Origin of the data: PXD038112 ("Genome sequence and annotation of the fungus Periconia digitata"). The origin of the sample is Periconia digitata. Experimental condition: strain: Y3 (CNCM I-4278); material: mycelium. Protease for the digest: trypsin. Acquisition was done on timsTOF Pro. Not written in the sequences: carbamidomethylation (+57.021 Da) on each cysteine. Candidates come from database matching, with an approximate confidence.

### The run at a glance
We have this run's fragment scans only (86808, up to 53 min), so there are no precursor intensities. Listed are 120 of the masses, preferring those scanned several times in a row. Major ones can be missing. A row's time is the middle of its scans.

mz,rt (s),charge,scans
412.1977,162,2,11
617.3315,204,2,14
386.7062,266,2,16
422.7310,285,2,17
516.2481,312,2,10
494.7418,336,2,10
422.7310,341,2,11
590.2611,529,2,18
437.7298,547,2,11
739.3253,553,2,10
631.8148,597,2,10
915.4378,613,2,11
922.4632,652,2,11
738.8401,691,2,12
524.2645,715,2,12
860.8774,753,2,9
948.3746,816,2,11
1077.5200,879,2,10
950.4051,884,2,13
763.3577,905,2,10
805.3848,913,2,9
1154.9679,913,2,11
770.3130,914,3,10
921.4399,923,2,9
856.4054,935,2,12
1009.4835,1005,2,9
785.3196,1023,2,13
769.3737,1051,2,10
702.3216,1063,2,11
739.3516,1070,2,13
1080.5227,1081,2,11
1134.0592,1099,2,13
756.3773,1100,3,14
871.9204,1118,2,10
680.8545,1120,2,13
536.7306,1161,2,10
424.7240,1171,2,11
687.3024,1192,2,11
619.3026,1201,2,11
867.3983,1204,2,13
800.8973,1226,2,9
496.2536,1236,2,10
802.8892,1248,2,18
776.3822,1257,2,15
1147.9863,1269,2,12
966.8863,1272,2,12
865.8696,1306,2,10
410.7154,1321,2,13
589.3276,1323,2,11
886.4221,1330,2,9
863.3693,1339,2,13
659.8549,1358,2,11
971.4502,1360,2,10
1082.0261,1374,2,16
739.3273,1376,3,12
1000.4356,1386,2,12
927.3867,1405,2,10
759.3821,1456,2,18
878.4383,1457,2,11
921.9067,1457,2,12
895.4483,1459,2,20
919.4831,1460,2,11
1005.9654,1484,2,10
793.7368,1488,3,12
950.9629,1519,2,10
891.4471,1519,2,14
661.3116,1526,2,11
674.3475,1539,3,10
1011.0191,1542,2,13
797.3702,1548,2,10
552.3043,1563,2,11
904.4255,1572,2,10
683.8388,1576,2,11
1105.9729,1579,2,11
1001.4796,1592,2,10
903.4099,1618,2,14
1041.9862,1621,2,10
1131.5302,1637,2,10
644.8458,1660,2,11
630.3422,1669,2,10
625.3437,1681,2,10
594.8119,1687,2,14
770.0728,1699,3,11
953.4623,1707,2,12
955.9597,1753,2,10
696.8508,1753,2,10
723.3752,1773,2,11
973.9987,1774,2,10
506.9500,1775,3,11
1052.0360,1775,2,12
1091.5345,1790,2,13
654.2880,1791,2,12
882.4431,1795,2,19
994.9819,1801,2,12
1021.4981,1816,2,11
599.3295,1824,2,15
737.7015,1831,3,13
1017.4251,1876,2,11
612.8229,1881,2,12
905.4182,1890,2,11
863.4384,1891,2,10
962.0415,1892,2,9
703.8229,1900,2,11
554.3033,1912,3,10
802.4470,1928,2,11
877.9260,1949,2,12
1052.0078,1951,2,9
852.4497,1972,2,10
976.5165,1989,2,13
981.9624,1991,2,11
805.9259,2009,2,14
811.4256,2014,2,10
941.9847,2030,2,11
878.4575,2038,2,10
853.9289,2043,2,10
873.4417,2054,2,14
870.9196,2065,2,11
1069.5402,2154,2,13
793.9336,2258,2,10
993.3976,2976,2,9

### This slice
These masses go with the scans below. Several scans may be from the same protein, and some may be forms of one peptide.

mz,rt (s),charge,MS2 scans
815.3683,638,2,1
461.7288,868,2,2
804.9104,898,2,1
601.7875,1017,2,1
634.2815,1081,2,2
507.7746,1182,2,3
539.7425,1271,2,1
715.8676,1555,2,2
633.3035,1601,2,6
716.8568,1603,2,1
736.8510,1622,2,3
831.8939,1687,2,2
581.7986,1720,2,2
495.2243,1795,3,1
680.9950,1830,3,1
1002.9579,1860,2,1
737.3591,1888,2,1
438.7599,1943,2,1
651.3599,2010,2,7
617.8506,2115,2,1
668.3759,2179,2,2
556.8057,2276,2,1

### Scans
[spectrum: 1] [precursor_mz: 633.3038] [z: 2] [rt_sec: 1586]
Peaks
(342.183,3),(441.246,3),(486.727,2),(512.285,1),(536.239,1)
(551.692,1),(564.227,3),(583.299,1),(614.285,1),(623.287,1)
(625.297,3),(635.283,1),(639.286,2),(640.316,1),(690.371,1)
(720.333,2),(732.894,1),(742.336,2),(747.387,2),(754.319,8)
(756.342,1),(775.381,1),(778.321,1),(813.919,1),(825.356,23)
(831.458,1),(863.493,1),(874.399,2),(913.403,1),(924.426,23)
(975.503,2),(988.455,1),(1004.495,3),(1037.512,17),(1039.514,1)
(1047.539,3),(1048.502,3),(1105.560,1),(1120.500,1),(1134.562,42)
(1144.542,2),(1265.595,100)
Peptide: MPIVADDYVDK (99%)
From: Valine--tRNA ligase, mitochondrial (PDIGIT_LOCUS2182, A0A9W4XL70)
What each peak is:
precursor+ 1265.595
y10+ 1134.562
y8+ 924.426
y7+ 825.356
y9+ 1037.512
y6+ 754.319
b3+ 342.183
b4+ 441.246
y5+ 639.286
b7+ 742.336
b5+ 512.285

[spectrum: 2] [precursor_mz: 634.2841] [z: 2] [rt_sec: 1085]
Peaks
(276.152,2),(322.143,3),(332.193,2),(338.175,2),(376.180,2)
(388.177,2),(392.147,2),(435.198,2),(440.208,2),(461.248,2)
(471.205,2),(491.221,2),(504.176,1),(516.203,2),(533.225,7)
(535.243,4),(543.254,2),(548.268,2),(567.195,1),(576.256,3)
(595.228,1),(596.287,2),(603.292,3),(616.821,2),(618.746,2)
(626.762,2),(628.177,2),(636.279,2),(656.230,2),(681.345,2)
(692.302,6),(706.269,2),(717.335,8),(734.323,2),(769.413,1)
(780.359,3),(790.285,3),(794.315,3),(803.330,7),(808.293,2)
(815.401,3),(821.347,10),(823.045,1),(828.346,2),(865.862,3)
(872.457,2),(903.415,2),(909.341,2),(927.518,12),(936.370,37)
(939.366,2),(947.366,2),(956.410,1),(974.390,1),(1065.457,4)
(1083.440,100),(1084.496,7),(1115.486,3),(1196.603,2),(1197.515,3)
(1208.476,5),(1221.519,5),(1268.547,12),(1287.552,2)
Peptide: AIFDEGTEEEK (99%)
From: Valine--tRNA ligase, mitochondrial (PDIGIT_LOCUS2182, A0A9W4XL70)
What each peak is:
y9+ 1083.440
y8+ 936.370
y7+ 821.347
y7-H2O+ 803.330
y9-H2O++ 533.225
y6+ 692.302
b5+ 576.256
b3+ 332.193
internal IFD 376.180
b7+ 734.323
a5+ 548.268
y2+ 276.152
b9-H2O+ 974.390

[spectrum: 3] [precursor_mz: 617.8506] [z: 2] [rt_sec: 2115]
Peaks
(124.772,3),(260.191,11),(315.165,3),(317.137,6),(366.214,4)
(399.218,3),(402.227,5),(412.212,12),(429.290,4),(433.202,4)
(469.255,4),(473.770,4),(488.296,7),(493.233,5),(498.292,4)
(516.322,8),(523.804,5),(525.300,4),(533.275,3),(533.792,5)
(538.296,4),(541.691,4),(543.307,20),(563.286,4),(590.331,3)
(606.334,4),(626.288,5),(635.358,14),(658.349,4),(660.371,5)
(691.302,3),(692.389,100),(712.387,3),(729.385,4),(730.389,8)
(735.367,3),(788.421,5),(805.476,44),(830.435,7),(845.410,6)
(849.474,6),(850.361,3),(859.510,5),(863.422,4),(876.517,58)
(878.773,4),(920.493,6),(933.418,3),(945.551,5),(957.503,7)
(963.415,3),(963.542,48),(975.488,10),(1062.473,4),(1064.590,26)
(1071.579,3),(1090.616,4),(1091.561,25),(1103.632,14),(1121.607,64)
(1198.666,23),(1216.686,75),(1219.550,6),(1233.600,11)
Peptide: IGTSAIGFLDIK (99%)
From: Valine--tRNA ligase, mitochondrial (PDIGIT_LOCUS2182, A0A9W4XL70)
What each peak is:
y6+ 692.389
y11+ 1121.607
y8+ 876.517
y9+ 963.542
y7+ 805.476
y10+ 1064.590
b6+ 543.307
b5-H2O+ 412.212
y2+ 260.191
b10-H2O+ 957.503
y4+ 488.296
b8-H2O+ 729.385
internal GFLD 433.202
b6-H2O+ 525.300

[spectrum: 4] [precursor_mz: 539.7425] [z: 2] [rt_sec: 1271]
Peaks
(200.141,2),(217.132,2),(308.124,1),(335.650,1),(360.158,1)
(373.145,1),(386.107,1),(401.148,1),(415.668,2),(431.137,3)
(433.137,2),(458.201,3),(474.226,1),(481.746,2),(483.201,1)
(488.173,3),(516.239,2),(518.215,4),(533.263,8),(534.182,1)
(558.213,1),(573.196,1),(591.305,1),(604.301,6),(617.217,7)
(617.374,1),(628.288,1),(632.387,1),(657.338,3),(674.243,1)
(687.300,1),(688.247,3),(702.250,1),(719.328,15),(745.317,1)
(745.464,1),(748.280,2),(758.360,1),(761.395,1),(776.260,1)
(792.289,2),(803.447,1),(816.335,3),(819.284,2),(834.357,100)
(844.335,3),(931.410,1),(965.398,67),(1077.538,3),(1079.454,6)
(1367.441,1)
Peptide: IMDDAWEAK (99%)
From: Valine--tRNA ligase, mitochondrial (PDIGIT_LOCUS2182, A0A9W4XL70)
What each peak is:
y7+ 834.357
y8+ 965.398
y6+ 719.328
y4+ 533.263
y5+ 604.301
internal DDAW 488.173
internal AWEA 458.201
y7-H2O+ 816.335
internal MDDA 433.137
a2+ 217.132
y4-NH3+ 516.239
y8++ 483.201
internal DAW 373.145
b3+ 360.158

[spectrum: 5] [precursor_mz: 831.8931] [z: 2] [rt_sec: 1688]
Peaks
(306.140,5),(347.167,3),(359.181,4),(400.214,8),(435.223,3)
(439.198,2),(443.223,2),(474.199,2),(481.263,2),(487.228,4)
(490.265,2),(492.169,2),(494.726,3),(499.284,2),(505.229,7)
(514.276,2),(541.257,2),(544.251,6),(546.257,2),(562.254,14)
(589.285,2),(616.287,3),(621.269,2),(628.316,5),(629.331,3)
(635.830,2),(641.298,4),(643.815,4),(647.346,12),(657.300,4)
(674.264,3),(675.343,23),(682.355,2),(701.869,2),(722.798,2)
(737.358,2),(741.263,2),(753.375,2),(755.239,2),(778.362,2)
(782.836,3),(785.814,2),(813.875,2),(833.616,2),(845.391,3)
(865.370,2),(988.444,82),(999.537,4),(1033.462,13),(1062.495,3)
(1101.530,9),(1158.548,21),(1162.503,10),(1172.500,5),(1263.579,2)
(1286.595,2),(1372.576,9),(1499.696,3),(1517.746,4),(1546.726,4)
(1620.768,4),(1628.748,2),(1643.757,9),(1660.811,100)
Peptide: SAFAQGIPECGADALR (90%)
From: Valine--tRNA ligase, mitochondrial (PDIGIT_LOCUS2182, A0A9W4XL70)
What each peak is:
y9+ 988.444
b7+ 675.343
y11+ 1158.548
b6+ 562.254
a7+ 647.346
y10+ 1101.530
b5+ 505.229
b6-H2O+ 544.251
b12-NH3+ 1172.500
b3+ 306.140
b5-H2O+ 487.228
y12++ 643.815
y9++ 494.726
internal FAQ 347.167
y12+ 1286.595

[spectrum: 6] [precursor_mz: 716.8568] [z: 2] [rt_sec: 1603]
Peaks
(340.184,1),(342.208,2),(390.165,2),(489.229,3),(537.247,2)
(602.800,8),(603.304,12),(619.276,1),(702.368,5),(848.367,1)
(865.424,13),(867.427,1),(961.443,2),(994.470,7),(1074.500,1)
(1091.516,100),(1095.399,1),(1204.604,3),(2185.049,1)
Peptide: EVLPEYVEETPK (99%)
From: Valine--tRNA ligase, mitochondrial (PDIGIT_LOCUS2182, A0A9W4XL70)
What each peak is:
y9+ 1091.516
y7+ 865.424
y5+ 603.304
y10++ 602.800
y8+ 994.470
y6+ 702.368
y10+ 1204.604
y8-NH3++ 489.229
b3+ 342.208
internal PEY 390.165
internal LPE 340.184
y9-NH3+ 1074.500

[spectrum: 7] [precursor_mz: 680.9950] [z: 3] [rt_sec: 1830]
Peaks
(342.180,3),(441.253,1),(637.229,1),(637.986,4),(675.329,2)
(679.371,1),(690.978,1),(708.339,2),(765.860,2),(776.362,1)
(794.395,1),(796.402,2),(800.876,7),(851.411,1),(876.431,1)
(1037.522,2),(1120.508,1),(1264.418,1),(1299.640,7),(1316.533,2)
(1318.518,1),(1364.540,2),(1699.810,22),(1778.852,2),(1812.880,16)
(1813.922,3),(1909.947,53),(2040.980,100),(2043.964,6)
Relative to scan 1, this peptide measures about 775.37 Da heavier. The peaks in common include that scan's b3+ and b4+. Shifted by that mass: that scan's y8+ to 1699.810 (y16+ here), y9+ to 1812.880 (y17+ here), y10+ to 1909.947 (y18+ here).
Peptide: MPIVADDYVDKDFGTGAVK (90%)
From: Valine--tRNA ligase, mitochondrial (PDIGIT_LOCUS2182, A0A9W4XL70)
What each peak is:
precursor+ 2040.980
y18+ 1909.947
y16+ 1699.810
y17+ 1812.880
y15++ 800.876
y12+ 1299.640
b3+ 342.180
precursor-NH3+++ 675.329
y10+ 1037.522
y7+ 679.371
y8+ 794.395
b4+ 441.253

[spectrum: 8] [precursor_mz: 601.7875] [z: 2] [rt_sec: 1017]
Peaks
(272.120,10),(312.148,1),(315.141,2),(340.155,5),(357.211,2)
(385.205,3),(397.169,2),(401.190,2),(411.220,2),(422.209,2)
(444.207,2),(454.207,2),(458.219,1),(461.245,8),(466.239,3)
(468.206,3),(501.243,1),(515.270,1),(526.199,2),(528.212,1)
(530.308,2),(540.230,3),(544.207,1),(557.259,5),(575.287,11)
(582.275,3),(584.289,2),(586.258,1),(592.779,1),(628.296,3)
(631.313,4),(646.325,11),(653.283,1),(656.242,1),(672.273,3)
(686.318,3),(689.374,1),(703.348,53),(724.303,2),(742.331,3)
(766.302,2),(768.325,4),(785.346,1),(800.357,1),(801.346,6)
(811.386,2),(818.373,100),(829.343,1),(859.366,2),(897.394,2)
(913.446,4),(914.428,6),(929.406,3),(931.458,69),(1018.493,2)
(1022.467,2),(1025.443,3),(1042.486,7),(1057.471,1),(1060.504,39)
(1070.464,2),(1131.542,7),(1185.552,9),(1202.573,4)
Peptide: AAELDGANWQK (99%)
From: Valine--tRNA ligase, mitochondrial (PDIGIT_LOCUS2182, A0A9W4XL70)
What each peak is:
y7+ 818.373
y8+ 931.458
y6+ 703.348
y9+ 1060.504
y4+ 575.287
y5+ 646.325
b3+ 272.120
y3+ 461.245
y9-H2O+ 1042.486
y10+ 1131.542
y7-NH3+ 801.346
y8-NH3+ 914.428
b6+ 557.259
precursor+ 1202.573
y8-H2O+ 913.446
b7+ 628.296
y6-NH3+ 686.318
y8++ 466.239
b4+ 385.205
b8+ 742.331
internal WQ 315.141
a4+ 357.211
y7-H2O+ 800.357
precursor-H2O++ 592.779

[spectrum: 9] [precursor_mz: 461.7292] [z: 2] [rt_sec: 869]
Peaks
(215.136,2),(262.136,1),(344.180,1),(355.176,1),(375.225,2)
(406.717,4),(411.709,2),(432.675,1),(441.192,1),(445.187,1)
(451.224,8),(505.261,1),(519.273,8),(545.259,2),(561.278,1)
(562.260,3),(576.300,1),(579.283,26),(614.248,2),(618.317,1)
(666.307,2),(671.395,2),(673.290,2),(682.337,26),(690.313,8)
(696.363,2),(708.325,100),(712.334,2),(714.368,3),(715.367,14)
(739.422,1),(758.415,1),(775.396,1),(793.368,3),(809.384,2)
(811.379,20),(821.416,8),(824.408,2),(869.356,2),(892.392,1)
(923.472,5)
Peptide: TLEQFER (95%)
From: Valine--tRNA ligase, mitochondrial (PDIGIT_LOCUS2182, A0A9W4XL70)
What each peak is:
y5+ 708.325
y4+ 579.283
y3+ 451.224
y5-H2O+ 690.313
y6+ 821.416
y4-NH3+ 562.260
b2+ 215.136
b3+ 344.180
y4-H2O+ 561.278

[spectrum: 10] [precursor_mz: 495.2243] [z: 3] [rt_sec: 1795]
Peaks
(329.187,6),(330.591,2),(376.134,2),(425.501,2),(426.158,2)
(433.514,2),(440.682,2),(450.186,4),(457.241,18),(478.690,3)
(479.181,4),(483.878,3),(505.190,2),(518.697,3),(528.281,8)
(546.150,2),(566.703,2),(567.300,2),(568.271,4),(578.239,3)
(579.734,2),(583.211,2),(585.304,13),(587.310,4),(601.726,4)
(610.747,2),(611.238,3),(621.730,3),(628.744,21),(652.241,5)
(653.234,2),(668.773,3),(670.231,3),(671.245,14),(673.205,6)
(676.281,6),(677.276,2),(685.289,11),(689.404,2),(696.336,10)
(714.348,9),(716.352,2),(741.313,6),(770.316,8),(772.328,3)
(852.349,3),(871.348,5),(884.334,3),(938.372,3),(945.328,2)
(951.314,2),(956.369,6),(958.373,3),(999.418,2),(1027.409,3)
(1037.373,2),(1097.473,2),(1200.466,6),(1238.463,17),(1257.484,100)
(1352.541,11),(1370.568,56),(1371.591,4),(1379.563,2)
Peptide: unknown

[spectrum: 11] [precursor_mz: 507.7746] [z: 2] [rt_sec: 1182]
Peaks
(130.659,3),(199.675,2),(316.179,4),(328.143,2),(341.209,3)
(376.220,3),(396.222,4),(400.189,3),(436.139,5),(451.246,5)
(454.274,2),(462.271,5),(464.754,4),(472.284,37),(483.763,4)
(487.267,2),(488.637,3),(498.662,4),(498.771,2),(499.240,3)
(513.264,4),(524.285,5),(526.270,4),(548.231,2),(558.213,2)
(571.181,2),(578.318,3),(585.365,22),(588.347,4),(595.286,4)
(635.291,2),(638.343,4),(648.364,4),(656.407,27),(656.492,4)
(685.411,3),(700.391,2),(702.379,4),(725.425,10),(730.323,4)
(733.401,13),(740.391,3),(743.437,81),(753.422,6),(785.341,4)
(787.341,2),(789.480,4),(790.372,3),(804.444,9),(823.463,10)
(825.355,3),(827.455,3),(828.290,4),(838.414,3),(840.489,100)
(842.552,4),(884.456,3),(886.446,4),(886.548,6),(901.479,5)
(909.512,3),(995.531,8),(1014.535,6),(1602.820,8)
Peptide: SSPSALPSLR (99%)
From: Valine--tRNA ligase, mitochondrial (PDIGIT_LOCUS2182, A0A9W4XL70)
What each peak is:
y8+ 840.489
y7+ 743.437
y4+ 472.284
y6+ 656.407
y5+ 585.365
y7-H2O+ 725.425
y8-NH3+ 823.463
y9-H2O+ 909.512
precursor-H2O++ 498.771
y4-H2O+ 454.274

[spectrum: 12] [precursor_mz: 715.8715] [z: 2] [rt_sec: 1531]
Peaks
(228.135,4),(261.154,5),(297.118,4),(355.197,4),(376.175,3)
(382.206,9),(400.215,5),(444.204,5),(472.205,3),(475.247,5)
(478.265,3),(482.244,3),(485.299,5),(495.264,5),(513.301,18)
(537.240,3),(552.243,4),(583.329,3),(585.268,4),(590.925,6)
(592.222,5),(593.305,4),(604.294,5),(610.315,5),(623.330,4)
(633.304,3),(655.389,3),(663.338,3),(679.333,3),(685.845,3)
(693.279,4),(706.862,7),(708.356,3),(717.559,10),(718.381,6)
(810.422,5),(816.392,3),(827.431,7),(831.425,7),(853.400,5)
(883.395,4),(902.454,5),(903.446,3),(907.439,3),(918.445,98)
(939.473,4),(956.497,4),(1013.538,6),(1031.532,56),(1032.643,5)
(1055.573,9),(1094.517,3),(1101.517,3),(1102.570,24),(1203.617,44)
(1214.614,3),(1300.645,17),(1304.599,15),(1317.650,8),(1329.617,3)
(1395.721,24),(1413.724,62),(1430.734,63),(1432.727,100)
Peptide: LNTALSNLEVDNK (99%)
From: Valine--tRNA ligase, mitochondrial (PDIGIT_LOCUS2182, A0A9W4XL70)
What each peak is:
y8+ 918.445
precursor+ 1430.734
y9+ 1031.532
y11+ 1203.617
y10+ 1102.570
b5+ 513.301
y12-NH3+ 1300.645
b10+ 1055.573
b4-H2O+ 382.206
y12+ 1317.650
precursor-H2O++ 706.862
y7+ 831.425
y9-H2O+ 1013.538
b8-NH3+ 810.422
y4+ 475.247
y5+ 604.294
y2+ 261.154
b4+ 400.215
internal SNLE 444.204
b9+ 956.497
b2+ 228.135
b9-NH3+ 939.473
y11-H2O++ 593.305

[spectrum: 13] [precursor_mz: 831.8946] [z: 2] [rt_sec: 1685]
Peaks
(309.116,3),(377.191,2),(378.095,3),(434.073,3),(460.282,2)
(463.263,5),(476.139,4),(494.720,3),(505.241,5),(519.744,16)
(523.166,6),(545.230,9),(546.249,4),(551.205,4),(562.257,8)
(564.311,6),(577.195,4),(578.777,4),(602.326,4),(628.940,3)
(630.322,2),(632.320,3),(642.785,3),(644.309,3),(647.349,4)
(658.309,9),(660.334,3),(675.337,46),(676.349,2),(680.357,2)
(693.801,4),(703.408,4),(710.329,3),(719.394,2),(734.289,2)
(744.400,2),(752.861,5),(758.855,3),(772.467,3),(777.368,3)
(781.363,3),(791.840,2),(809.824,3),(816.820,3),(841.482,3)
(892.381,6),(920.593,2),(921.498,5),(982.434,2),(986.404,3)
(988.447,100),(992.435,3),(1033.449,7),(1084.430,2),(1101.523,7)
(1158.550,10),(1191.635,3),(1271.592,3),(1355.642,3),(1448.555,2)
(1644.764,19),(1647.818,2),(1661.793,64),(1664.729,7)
Same precursor as scan 5 and at about the same time. Shared peaks include that scan's b5+, b6+, b7+, y9+, y9++, y10+ and y11+.
Peptide: SAFAQGIPECGADALR (90%)
From: Valine--tRNA ligase, mitochondrial (PDIGIT_LOCUS2182, A0A9W4XL70)
What each peak is:
y9+ 988.447
b7+ 675.337
y11+ 1158.550
b6-NH3+ 545.230
b7-NH3+ 658.309
b6+ 562.257
y10+ 1101.523
b5+ 505.241
y14++ 752.861
a7+ 647.349
y6+ 602.326
y9++ 494.720

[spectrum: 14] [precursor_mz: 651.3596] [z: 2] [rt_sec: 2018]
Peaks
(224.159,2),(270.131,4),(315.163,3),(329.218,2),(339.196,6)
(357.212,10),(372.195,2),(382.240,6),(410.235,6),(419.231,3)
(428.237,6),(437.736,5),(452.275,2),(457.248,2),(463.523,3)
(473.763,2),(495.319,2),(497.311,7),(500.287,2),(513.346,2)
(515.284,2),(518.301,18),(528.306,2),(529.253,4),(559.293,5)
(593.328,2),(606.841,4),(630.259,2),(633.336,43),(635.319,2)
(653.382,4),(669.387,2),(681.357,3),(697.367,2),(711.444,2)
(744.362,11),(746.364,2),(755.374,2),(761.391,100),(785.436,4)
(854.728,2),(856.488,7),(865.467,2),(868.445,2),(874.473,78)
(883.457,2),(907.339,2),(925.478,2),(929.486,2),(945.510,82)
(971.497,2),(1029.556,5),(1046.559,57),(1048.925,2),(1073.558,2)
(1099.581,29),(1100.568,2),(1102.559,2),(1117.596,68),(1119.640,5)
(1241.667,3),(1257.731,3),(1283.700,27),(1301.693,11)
Peptide: ALATALQDVMIR (99%)
From: Valine--tRNA ligase, mitochondrial (PDIGIT_LOCUS2182, A0A9W4XL70)
What each peak is:
y6+ 761.391
y8+ 945.510
y7+ 874.473
y10+ 1117.596
y9+ 1046.559
y5+ 633.336
y10-H2O+ 1099.581
y6-NH3+ 744.362
b4+ 357.212
b5-H2O+ 410.235
b4-H2O+ 339.196
y7++ 437.736
y11-H2O++ 606.841
y10-NH3+ 1100.568
a4+ 329.218
b7+ 669.387
b9-H2O+ 865.467
y6-H2O++ 372.195

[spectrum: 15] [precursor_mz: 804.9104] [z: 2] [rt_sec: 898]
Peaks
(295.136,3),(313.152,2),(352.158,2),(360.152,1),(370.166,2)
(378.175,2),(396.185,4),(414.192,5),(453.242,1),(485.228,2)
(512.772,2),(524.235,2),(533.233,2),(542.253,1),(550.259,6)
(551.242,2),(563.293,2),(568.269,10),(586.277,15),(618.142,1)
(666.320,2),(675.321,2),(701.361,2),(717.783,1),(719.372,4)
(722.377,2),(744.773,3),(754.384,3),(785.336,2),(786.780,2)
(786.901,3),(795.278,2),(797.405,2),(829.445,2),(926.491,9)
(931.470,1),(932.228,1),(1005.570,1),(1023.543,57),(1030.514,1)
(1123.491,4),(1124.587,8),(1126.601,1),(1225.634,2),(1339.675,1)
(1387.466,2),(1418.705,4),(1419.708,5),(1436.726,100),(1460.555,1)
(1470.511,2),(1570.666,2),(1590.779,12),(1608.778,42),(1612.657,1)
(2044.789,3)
Peptide: TAPNTTPPPAVGGDSVK (99%)
From: Valine--tRNA ligase, mitochondrial (PDIGIT_LOCUS2182, A0A9W4XL70)
What each peak is:
y15+ 1436.726
y11+ 1023.543
b6+ 586.277
b6-H2O+ 568.269
y10+ 926.491
y12+ 1124.587
y15-NH3+ 1419.708
internal PNTT 414.192
y15-H2O+ 1418.705
y16++ 754.384
b5+ 485.228
y13+ 1225.634
y9+ 829.445
b11-NH3+ 1030.514
y14+ 1339.675

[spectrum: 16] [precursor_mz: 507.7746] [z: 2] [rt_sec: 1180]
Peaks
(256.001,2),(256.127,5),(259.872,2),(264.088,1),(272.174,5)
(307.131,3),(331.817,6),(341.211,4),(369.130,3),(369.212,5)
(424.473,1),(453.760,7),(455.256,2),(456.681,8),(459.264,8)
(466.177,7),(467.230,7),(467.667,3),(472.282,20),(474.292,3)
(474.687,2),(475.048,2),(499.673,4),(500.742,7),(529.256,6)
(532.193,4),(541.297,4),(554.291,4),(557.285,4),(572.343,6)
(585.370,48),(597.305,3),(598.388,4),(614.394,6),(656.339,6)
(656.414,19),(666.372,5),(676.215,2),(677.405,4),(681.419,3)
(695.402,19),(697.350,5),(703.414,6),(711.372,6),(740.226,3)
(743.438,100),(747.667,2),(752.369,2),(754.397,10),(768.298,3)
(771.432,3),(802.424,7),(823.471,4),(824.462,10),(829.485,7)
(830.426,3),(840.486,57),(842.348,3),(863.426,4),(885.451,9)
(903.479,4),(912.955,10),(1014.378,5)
The same precursor as scan 11 and at about the same time. Shared peaks include scan 11's y4+, y5+, y6+, y7+ and y8+.
Peptide: SSPSALPSLR (99%)
From: Valine--tRNA ligase, mitochondrial (PDIGIT_LOCUS2182, A0A9W4XL70)
What each peak is:
y7+ 743.438
y8+ 840.486
y5+ 585.370
y4+ 472.282
y6+ 656.414
internal PSAL 369.212
internal PSA 256.127
y8-NH3+ 823.471
y4-NH3+ 455.256

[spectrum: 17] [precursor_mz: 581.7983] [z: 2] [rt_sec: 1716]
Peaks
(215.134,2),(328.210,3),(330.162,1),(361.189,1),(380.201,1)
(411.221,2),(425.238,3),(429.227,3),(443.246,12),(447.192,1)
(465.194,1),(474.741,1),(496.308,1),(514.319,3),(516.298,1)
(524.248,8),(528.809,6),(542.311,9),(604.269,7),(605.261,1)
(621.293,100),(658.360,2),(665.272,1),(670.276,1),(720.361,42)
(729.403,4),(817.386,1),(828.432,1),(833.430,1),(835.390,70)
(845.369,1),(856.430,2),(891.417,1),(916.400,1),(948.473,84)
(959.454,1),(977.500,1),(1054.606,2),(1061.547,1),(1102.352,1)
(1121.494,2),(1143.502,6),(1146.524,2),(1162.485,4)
Peptide: TLLDVPGYER (99%)
From: Valine--tRNA ligase, mitochondrial (PDIGIT_LOCUS2182, A0A9W4XL70)
What each peak is:
y5+ 621.293
y8+ 948.473
y7+ 835.390
y6+ 720.361
b4+ 443.246
b5+ 542.311
y4+ 524.248
y5-NH3+ 604.269
a5+ 514.319
b4-H2O+ 425.238
b2+ 215.134
y7-H2O+ 817.386
y8++ 474.741
y9+ 1061.547

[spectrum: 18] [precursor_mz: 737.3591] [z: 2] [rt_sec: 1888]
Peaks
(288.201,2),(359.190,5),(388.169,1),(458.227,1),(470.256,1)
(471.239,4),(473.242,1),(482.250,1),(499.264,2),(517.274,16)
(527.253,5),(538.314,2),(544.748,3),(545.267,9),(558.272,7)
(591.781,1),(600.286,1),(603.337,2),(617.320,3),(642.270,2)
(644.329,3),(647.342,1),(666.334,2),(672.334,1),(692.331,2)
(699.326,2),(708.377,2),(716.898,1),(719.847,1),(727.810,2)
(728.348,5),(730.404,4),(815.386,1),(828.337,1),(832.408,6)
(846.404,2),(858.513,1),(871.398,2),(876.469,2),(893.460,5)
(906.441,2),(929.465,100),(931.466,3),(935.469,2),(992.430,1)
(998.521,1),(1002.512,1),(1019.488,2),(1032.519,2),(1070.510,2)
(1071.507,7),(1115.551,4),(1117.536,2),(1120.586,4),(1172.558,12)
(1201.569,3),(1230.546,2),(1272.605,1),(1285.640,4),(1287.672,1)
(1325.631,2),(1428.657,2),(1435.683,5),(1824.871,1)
Peptide: STLGWPNDTVDLR (99%)
From: Valine--tRNA ligase, mitochondrial (PDIGIT_LOCUS2182, A0A9W4XL70)
What each peak is:
y8+ 929.465
a5+ 517.274
y10+ 1172.558
b5+ 545.267
y9++ 558.272
b10+ 1071.507
y7+ 832.408
precursor-H2O++ 728.348
b5-H2O+ 527.253
b4+ 359.190
y9+ 1115.551
y11+ 1285.640
internal PNDTVD 642.270
y2+ 288.201
b8+ 871.398
y5+ 603.337
y7-NH3+ 815.386

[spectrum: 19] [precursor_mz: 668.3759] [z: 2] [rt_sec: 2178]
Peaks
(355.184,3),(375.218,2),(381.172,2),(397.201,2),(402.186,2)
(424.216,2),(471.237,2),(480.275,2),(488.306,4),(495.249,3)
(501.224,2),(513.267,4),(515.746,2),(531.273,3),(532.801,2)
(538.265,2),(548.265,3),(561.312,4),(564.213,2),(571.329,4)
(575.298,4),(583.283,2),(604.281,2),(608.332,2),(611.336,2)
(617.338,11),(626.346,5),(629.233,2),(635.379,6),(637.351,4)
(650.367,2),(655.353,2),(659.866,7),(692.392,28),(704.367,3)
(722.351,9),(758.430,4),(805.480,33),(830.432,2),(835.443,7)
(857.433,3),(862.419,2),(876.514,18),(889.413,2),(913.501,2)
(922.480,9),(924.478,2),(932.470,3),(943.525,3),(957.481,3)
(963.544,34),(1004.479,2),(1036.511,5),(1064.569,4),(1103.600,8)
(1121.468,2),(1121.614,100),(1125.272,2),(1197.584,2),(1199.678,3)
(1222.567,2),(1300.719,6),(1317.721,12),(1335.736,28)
Relative to scan 3, this peptide measures about 101.05 Da heavier. Shared peaks include scan 3's y4+, y6+, y7+, y8+, y9+ and y11+.
Peptide: TIGTSAIGFLDIK (99%)
From: Valine--tRNA ligase, mitochondrial (PDIGIT_LOCUS2182, A0A9W4XL70)
What each peak is:
y11+ 1121.614
y9+ 963.544
y7+ 805.480
precursor+ 1335.736
y6+ 692.392
y8+ 876.514
y11-H2O+ 1103.600
precursor-NH3++ 659.866
y5+ 635.379
b7-H2O+ 626.346
b6-H2O+ 513.267
y4+ 488.306
y11++ 561.312
b6+ 531.273
b10-H2O+ 943.525
y10++ 532.801
y3+ 375.218
b9-H2O+ 830.432

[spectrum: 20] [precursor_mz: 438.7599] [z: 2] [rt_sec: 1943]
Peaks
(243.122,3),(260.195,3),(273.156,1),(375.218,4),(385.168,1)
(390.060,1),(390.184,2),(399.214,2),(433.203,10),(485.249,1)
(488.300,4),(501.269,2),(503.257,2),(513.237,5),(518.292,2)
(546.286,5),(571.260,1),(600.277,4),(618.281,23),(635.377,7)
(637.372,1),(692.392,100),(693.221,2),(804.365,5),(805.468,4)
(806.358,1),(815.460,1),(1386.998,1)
Compared with scan 3, the neutral mass is about 358.18 Da lighter. The peaks in common include that scan's y2+, y4+, y6+ and y7+.
Peptide: AIGFLDIK (99%)
From: Valine--tRNA ligase, mitochondrial (PDIGIT_LOCUS2182, A0A9W4XL70)
What each peak is:
y6+ 692.392
internal GFLD 433.203
y5+ 635.377
y4+ 488.300
y7+ 805.468
y3+ 375.218
y2+ 260.195

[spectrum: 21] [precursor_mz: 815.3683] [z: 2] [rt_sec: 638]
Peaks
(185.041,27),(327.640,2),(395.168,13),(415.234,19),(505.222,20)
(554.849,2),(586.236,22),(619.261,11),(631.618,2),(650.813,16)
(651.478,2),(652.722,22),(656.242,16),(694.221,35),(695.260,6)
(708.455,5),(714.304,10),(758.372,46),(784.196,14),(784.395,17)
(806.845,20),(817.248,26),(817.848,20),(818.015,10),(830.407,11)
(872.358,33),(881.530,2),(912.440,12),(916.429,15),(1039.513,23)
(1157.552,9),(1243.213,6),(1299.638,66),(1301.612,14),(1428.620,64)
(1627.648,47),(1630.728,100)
Peptide: no reliable match

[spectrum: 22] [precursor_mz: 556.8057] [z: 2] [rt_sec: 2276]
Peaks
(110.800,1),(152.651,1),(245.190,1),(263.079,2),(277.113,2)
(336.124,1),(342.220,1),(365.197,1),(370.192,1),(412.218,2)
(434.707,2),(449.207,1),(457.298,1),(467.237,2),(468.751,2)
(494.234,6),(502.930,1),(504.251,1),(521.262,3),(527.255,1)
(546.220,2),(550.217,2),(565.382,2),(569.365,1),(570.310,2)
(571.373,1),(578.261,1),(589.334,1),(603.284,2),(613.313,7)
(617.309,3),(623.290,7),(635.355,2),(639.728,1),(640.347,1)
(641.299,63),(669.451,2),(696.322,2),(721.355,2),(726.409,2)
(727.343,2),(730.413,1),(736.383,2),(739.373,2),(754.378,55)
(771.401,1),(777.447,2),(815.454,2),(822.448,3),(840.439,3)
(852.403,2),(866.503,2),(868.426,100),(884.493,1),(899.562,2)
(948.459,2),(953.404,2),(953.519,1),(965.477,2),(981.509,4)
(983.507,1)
Peptide: HNLEFINIL (98%)
From: Valine--tRNA ligase, mitochondrial (PDIGIT_LOCUS2182, A0A9W4XL70)
What each peak is:
b7+ 868.426
b5+ 641.299
b6+ 754.378
b5-H2O+ 623.290
b4+ 494.234
b8+ 981.509
b6-H2O+ 736.383
b3+ 365.197
a8+ 953.519
y6-H2O+ 730.413

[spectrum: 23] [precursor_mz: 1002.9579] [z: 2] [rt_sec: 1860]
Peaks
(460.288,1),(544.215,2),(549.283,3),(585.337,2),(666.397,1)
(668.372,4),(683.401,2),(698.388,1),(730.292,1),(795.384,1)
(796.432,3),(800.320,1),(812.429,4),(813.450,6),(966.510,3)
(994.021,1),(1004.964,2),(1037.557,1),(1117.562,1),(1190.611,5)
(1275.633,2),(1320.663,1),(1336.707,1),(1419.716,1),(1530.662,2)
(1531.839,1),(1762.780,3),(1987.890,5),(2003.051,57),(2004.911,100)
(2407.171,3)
Peptide: IEGEDGEASDNELWITAR (90%)
From: Valine--tRNA ligase, mitochondrial (PDIGIT_LOCUS2182, A0A9W4XL70)
What each peak is:
precursor+ 2004.911
y16+ 1762.780
y11+ 1275.633
y9+ 1117.562
y4+ 460.288
b7+ 730.292

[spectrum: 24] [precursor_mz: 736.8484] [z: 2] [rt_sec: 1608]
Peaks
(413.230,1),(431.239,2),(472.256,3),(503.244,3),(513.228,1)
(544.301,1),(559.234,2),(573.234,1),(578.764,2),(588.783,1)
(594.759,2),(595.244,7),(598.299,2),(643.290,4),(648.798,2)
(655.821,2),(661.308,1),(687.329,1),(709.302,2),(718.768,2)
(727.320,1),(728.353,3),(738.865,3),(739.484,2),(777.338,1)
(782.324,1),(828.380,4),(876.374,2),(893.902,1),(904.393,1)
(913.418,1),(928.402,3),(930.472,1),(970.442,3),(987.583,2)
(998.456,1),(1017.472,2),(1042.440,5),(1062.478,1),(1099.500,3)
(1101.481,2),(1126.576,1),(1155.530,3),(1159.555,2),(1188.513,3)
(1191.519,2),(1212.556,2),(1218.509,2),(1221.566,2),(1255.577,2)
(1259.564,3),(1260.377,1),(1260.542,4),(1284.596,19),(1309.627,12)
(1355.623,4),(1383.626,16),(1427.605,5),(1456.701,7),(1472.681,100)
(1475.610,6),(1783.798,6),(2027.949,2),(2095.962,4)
Peptide: YPIEGTDEHIEVA (99%)
From: Valine--tRNA ligase, mitochondrial (PDIGIT_LOCUS2182, A0A9W4XL70)
What each peak is:
precursor+ 1472.681
b11+ 1284.596
b12+ 1383.626
y12+ 1309.627
b9+ 1042.440
y10+ 1099.500
b4+ 503.244
y9+ 970.442
b10+ 1155.530
y11+ 1212.556
y4+ 431.239
b6+ 661.308
y4-H2O+ 413.230
y8+ 913.418

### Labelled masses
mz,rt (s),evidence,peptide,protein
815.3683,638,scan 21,unlabelled,-
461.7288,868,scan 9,TLEQFER,"Valine--tRNA ligase, mitochondrial (A0A9W4XL70)"
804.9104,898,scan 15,TAPNTTPPPAVGGDSVK,"Valine--tRNA ligase, mitochondrial (A0A9W4XL70)"
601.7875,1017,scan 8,AAELDGANWQK,"Valine--tRNA ligase, mitochondrial (A0A9W4XL70)"
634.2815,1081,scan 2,AIFDEGTEEEK,"Valine--tRNA ligase, mitochondrial (A0A9W4XL70)"
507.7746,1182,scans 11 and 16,SSPSALPSLR,"Valine--tRNA ligase, mitochondrial (A0A9W4XL70)"
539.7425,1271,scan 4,IMDDAWEAK,"Valine--tRNA ligase, mitochondrial (A0A9W4XL70)"
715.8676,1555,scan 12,LNTALSNLEVDNK,"Valine--tRNA ligase, mitochondrial (A0A9W4XL70)"
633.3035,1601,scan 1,MPIVADDYVDK,"Valine--tRNA ligase, mitochondrial (A0A9W4XL70)"
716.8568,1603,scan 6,EVLPEYVEETPK,"Valine--tRNA ligase, mitochondrial (A0A9W4XL70)"
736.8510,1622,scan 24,YPIEGTDEHIEVA,"Valine--tRNA ligase, mitochondrial (A0A9W4XL70)"
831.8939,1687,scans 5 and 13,SAFAQGIPECGADALR,"Valine--tRNA ligase, mitochondrial (A0A9W4XL70)"
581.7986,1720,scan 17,TLLDVPGYER,"Valine--tRNA ligase, mitochondrial (A0A9W4XL70)"
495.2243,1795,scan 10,unlabelled,-
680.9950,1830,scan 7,MPIVADDYVDKDFGTGAVK,"Valine--tRNA ligase, mitochondrial (A0A9W4XL70)"
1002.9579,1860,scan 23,IEGEDGEASDNELWITAR,"Valine--tRNA ligase, mitochondrial (A0A9W4XL70)"
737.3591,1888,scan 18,STLGWPNDTVDLR,"Valine--tRNA ligase, mitochondrial (A0A9W4XL70)"
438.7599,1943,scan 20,AIGFLDIK,"Valine--tRNA ligase, mitochondrial (A0A9W4XL70)"
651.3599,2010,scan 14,ALATALQDVMIR,"Valine--tRNA ligase, mitochondrial (A0A9W4XL70)"
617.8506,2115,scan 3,IGTSAIGFLDIK,"Valine--tRNA ligase, mitochondrial (A0A9W4XL70)"
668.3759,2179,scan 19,TIGTSAIGFLDIK,"Valine--tRNA ligase, mitochondrial (A0A9W4XL70)"
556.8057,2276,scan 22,HNLEFINIL,"Valine--tRNA ligase, mitochondrial (A0A9W4XL70)"

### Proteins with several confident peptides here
- Scans 1, 2, 3, 4, 5, 6, 7, 8, 9, 11, 12, 13, 14, 15, 16, 17, 18, 19, 20, 22, 23 and 24: 20 peptides of Valine--tRNA ligase, mitochondrial (PDIGIT_LOCUS2182, A0A9W4XL70). These scans cover residues 67-83, 161-172, 246-257, 372-384, 390-399, 411-423, 462-480, 496-504, 627-644, 683-695, 792-807, 915-925, 1029-1038, 1065-1077, 1106-1114 and 1129-1146 of its 1150 residues.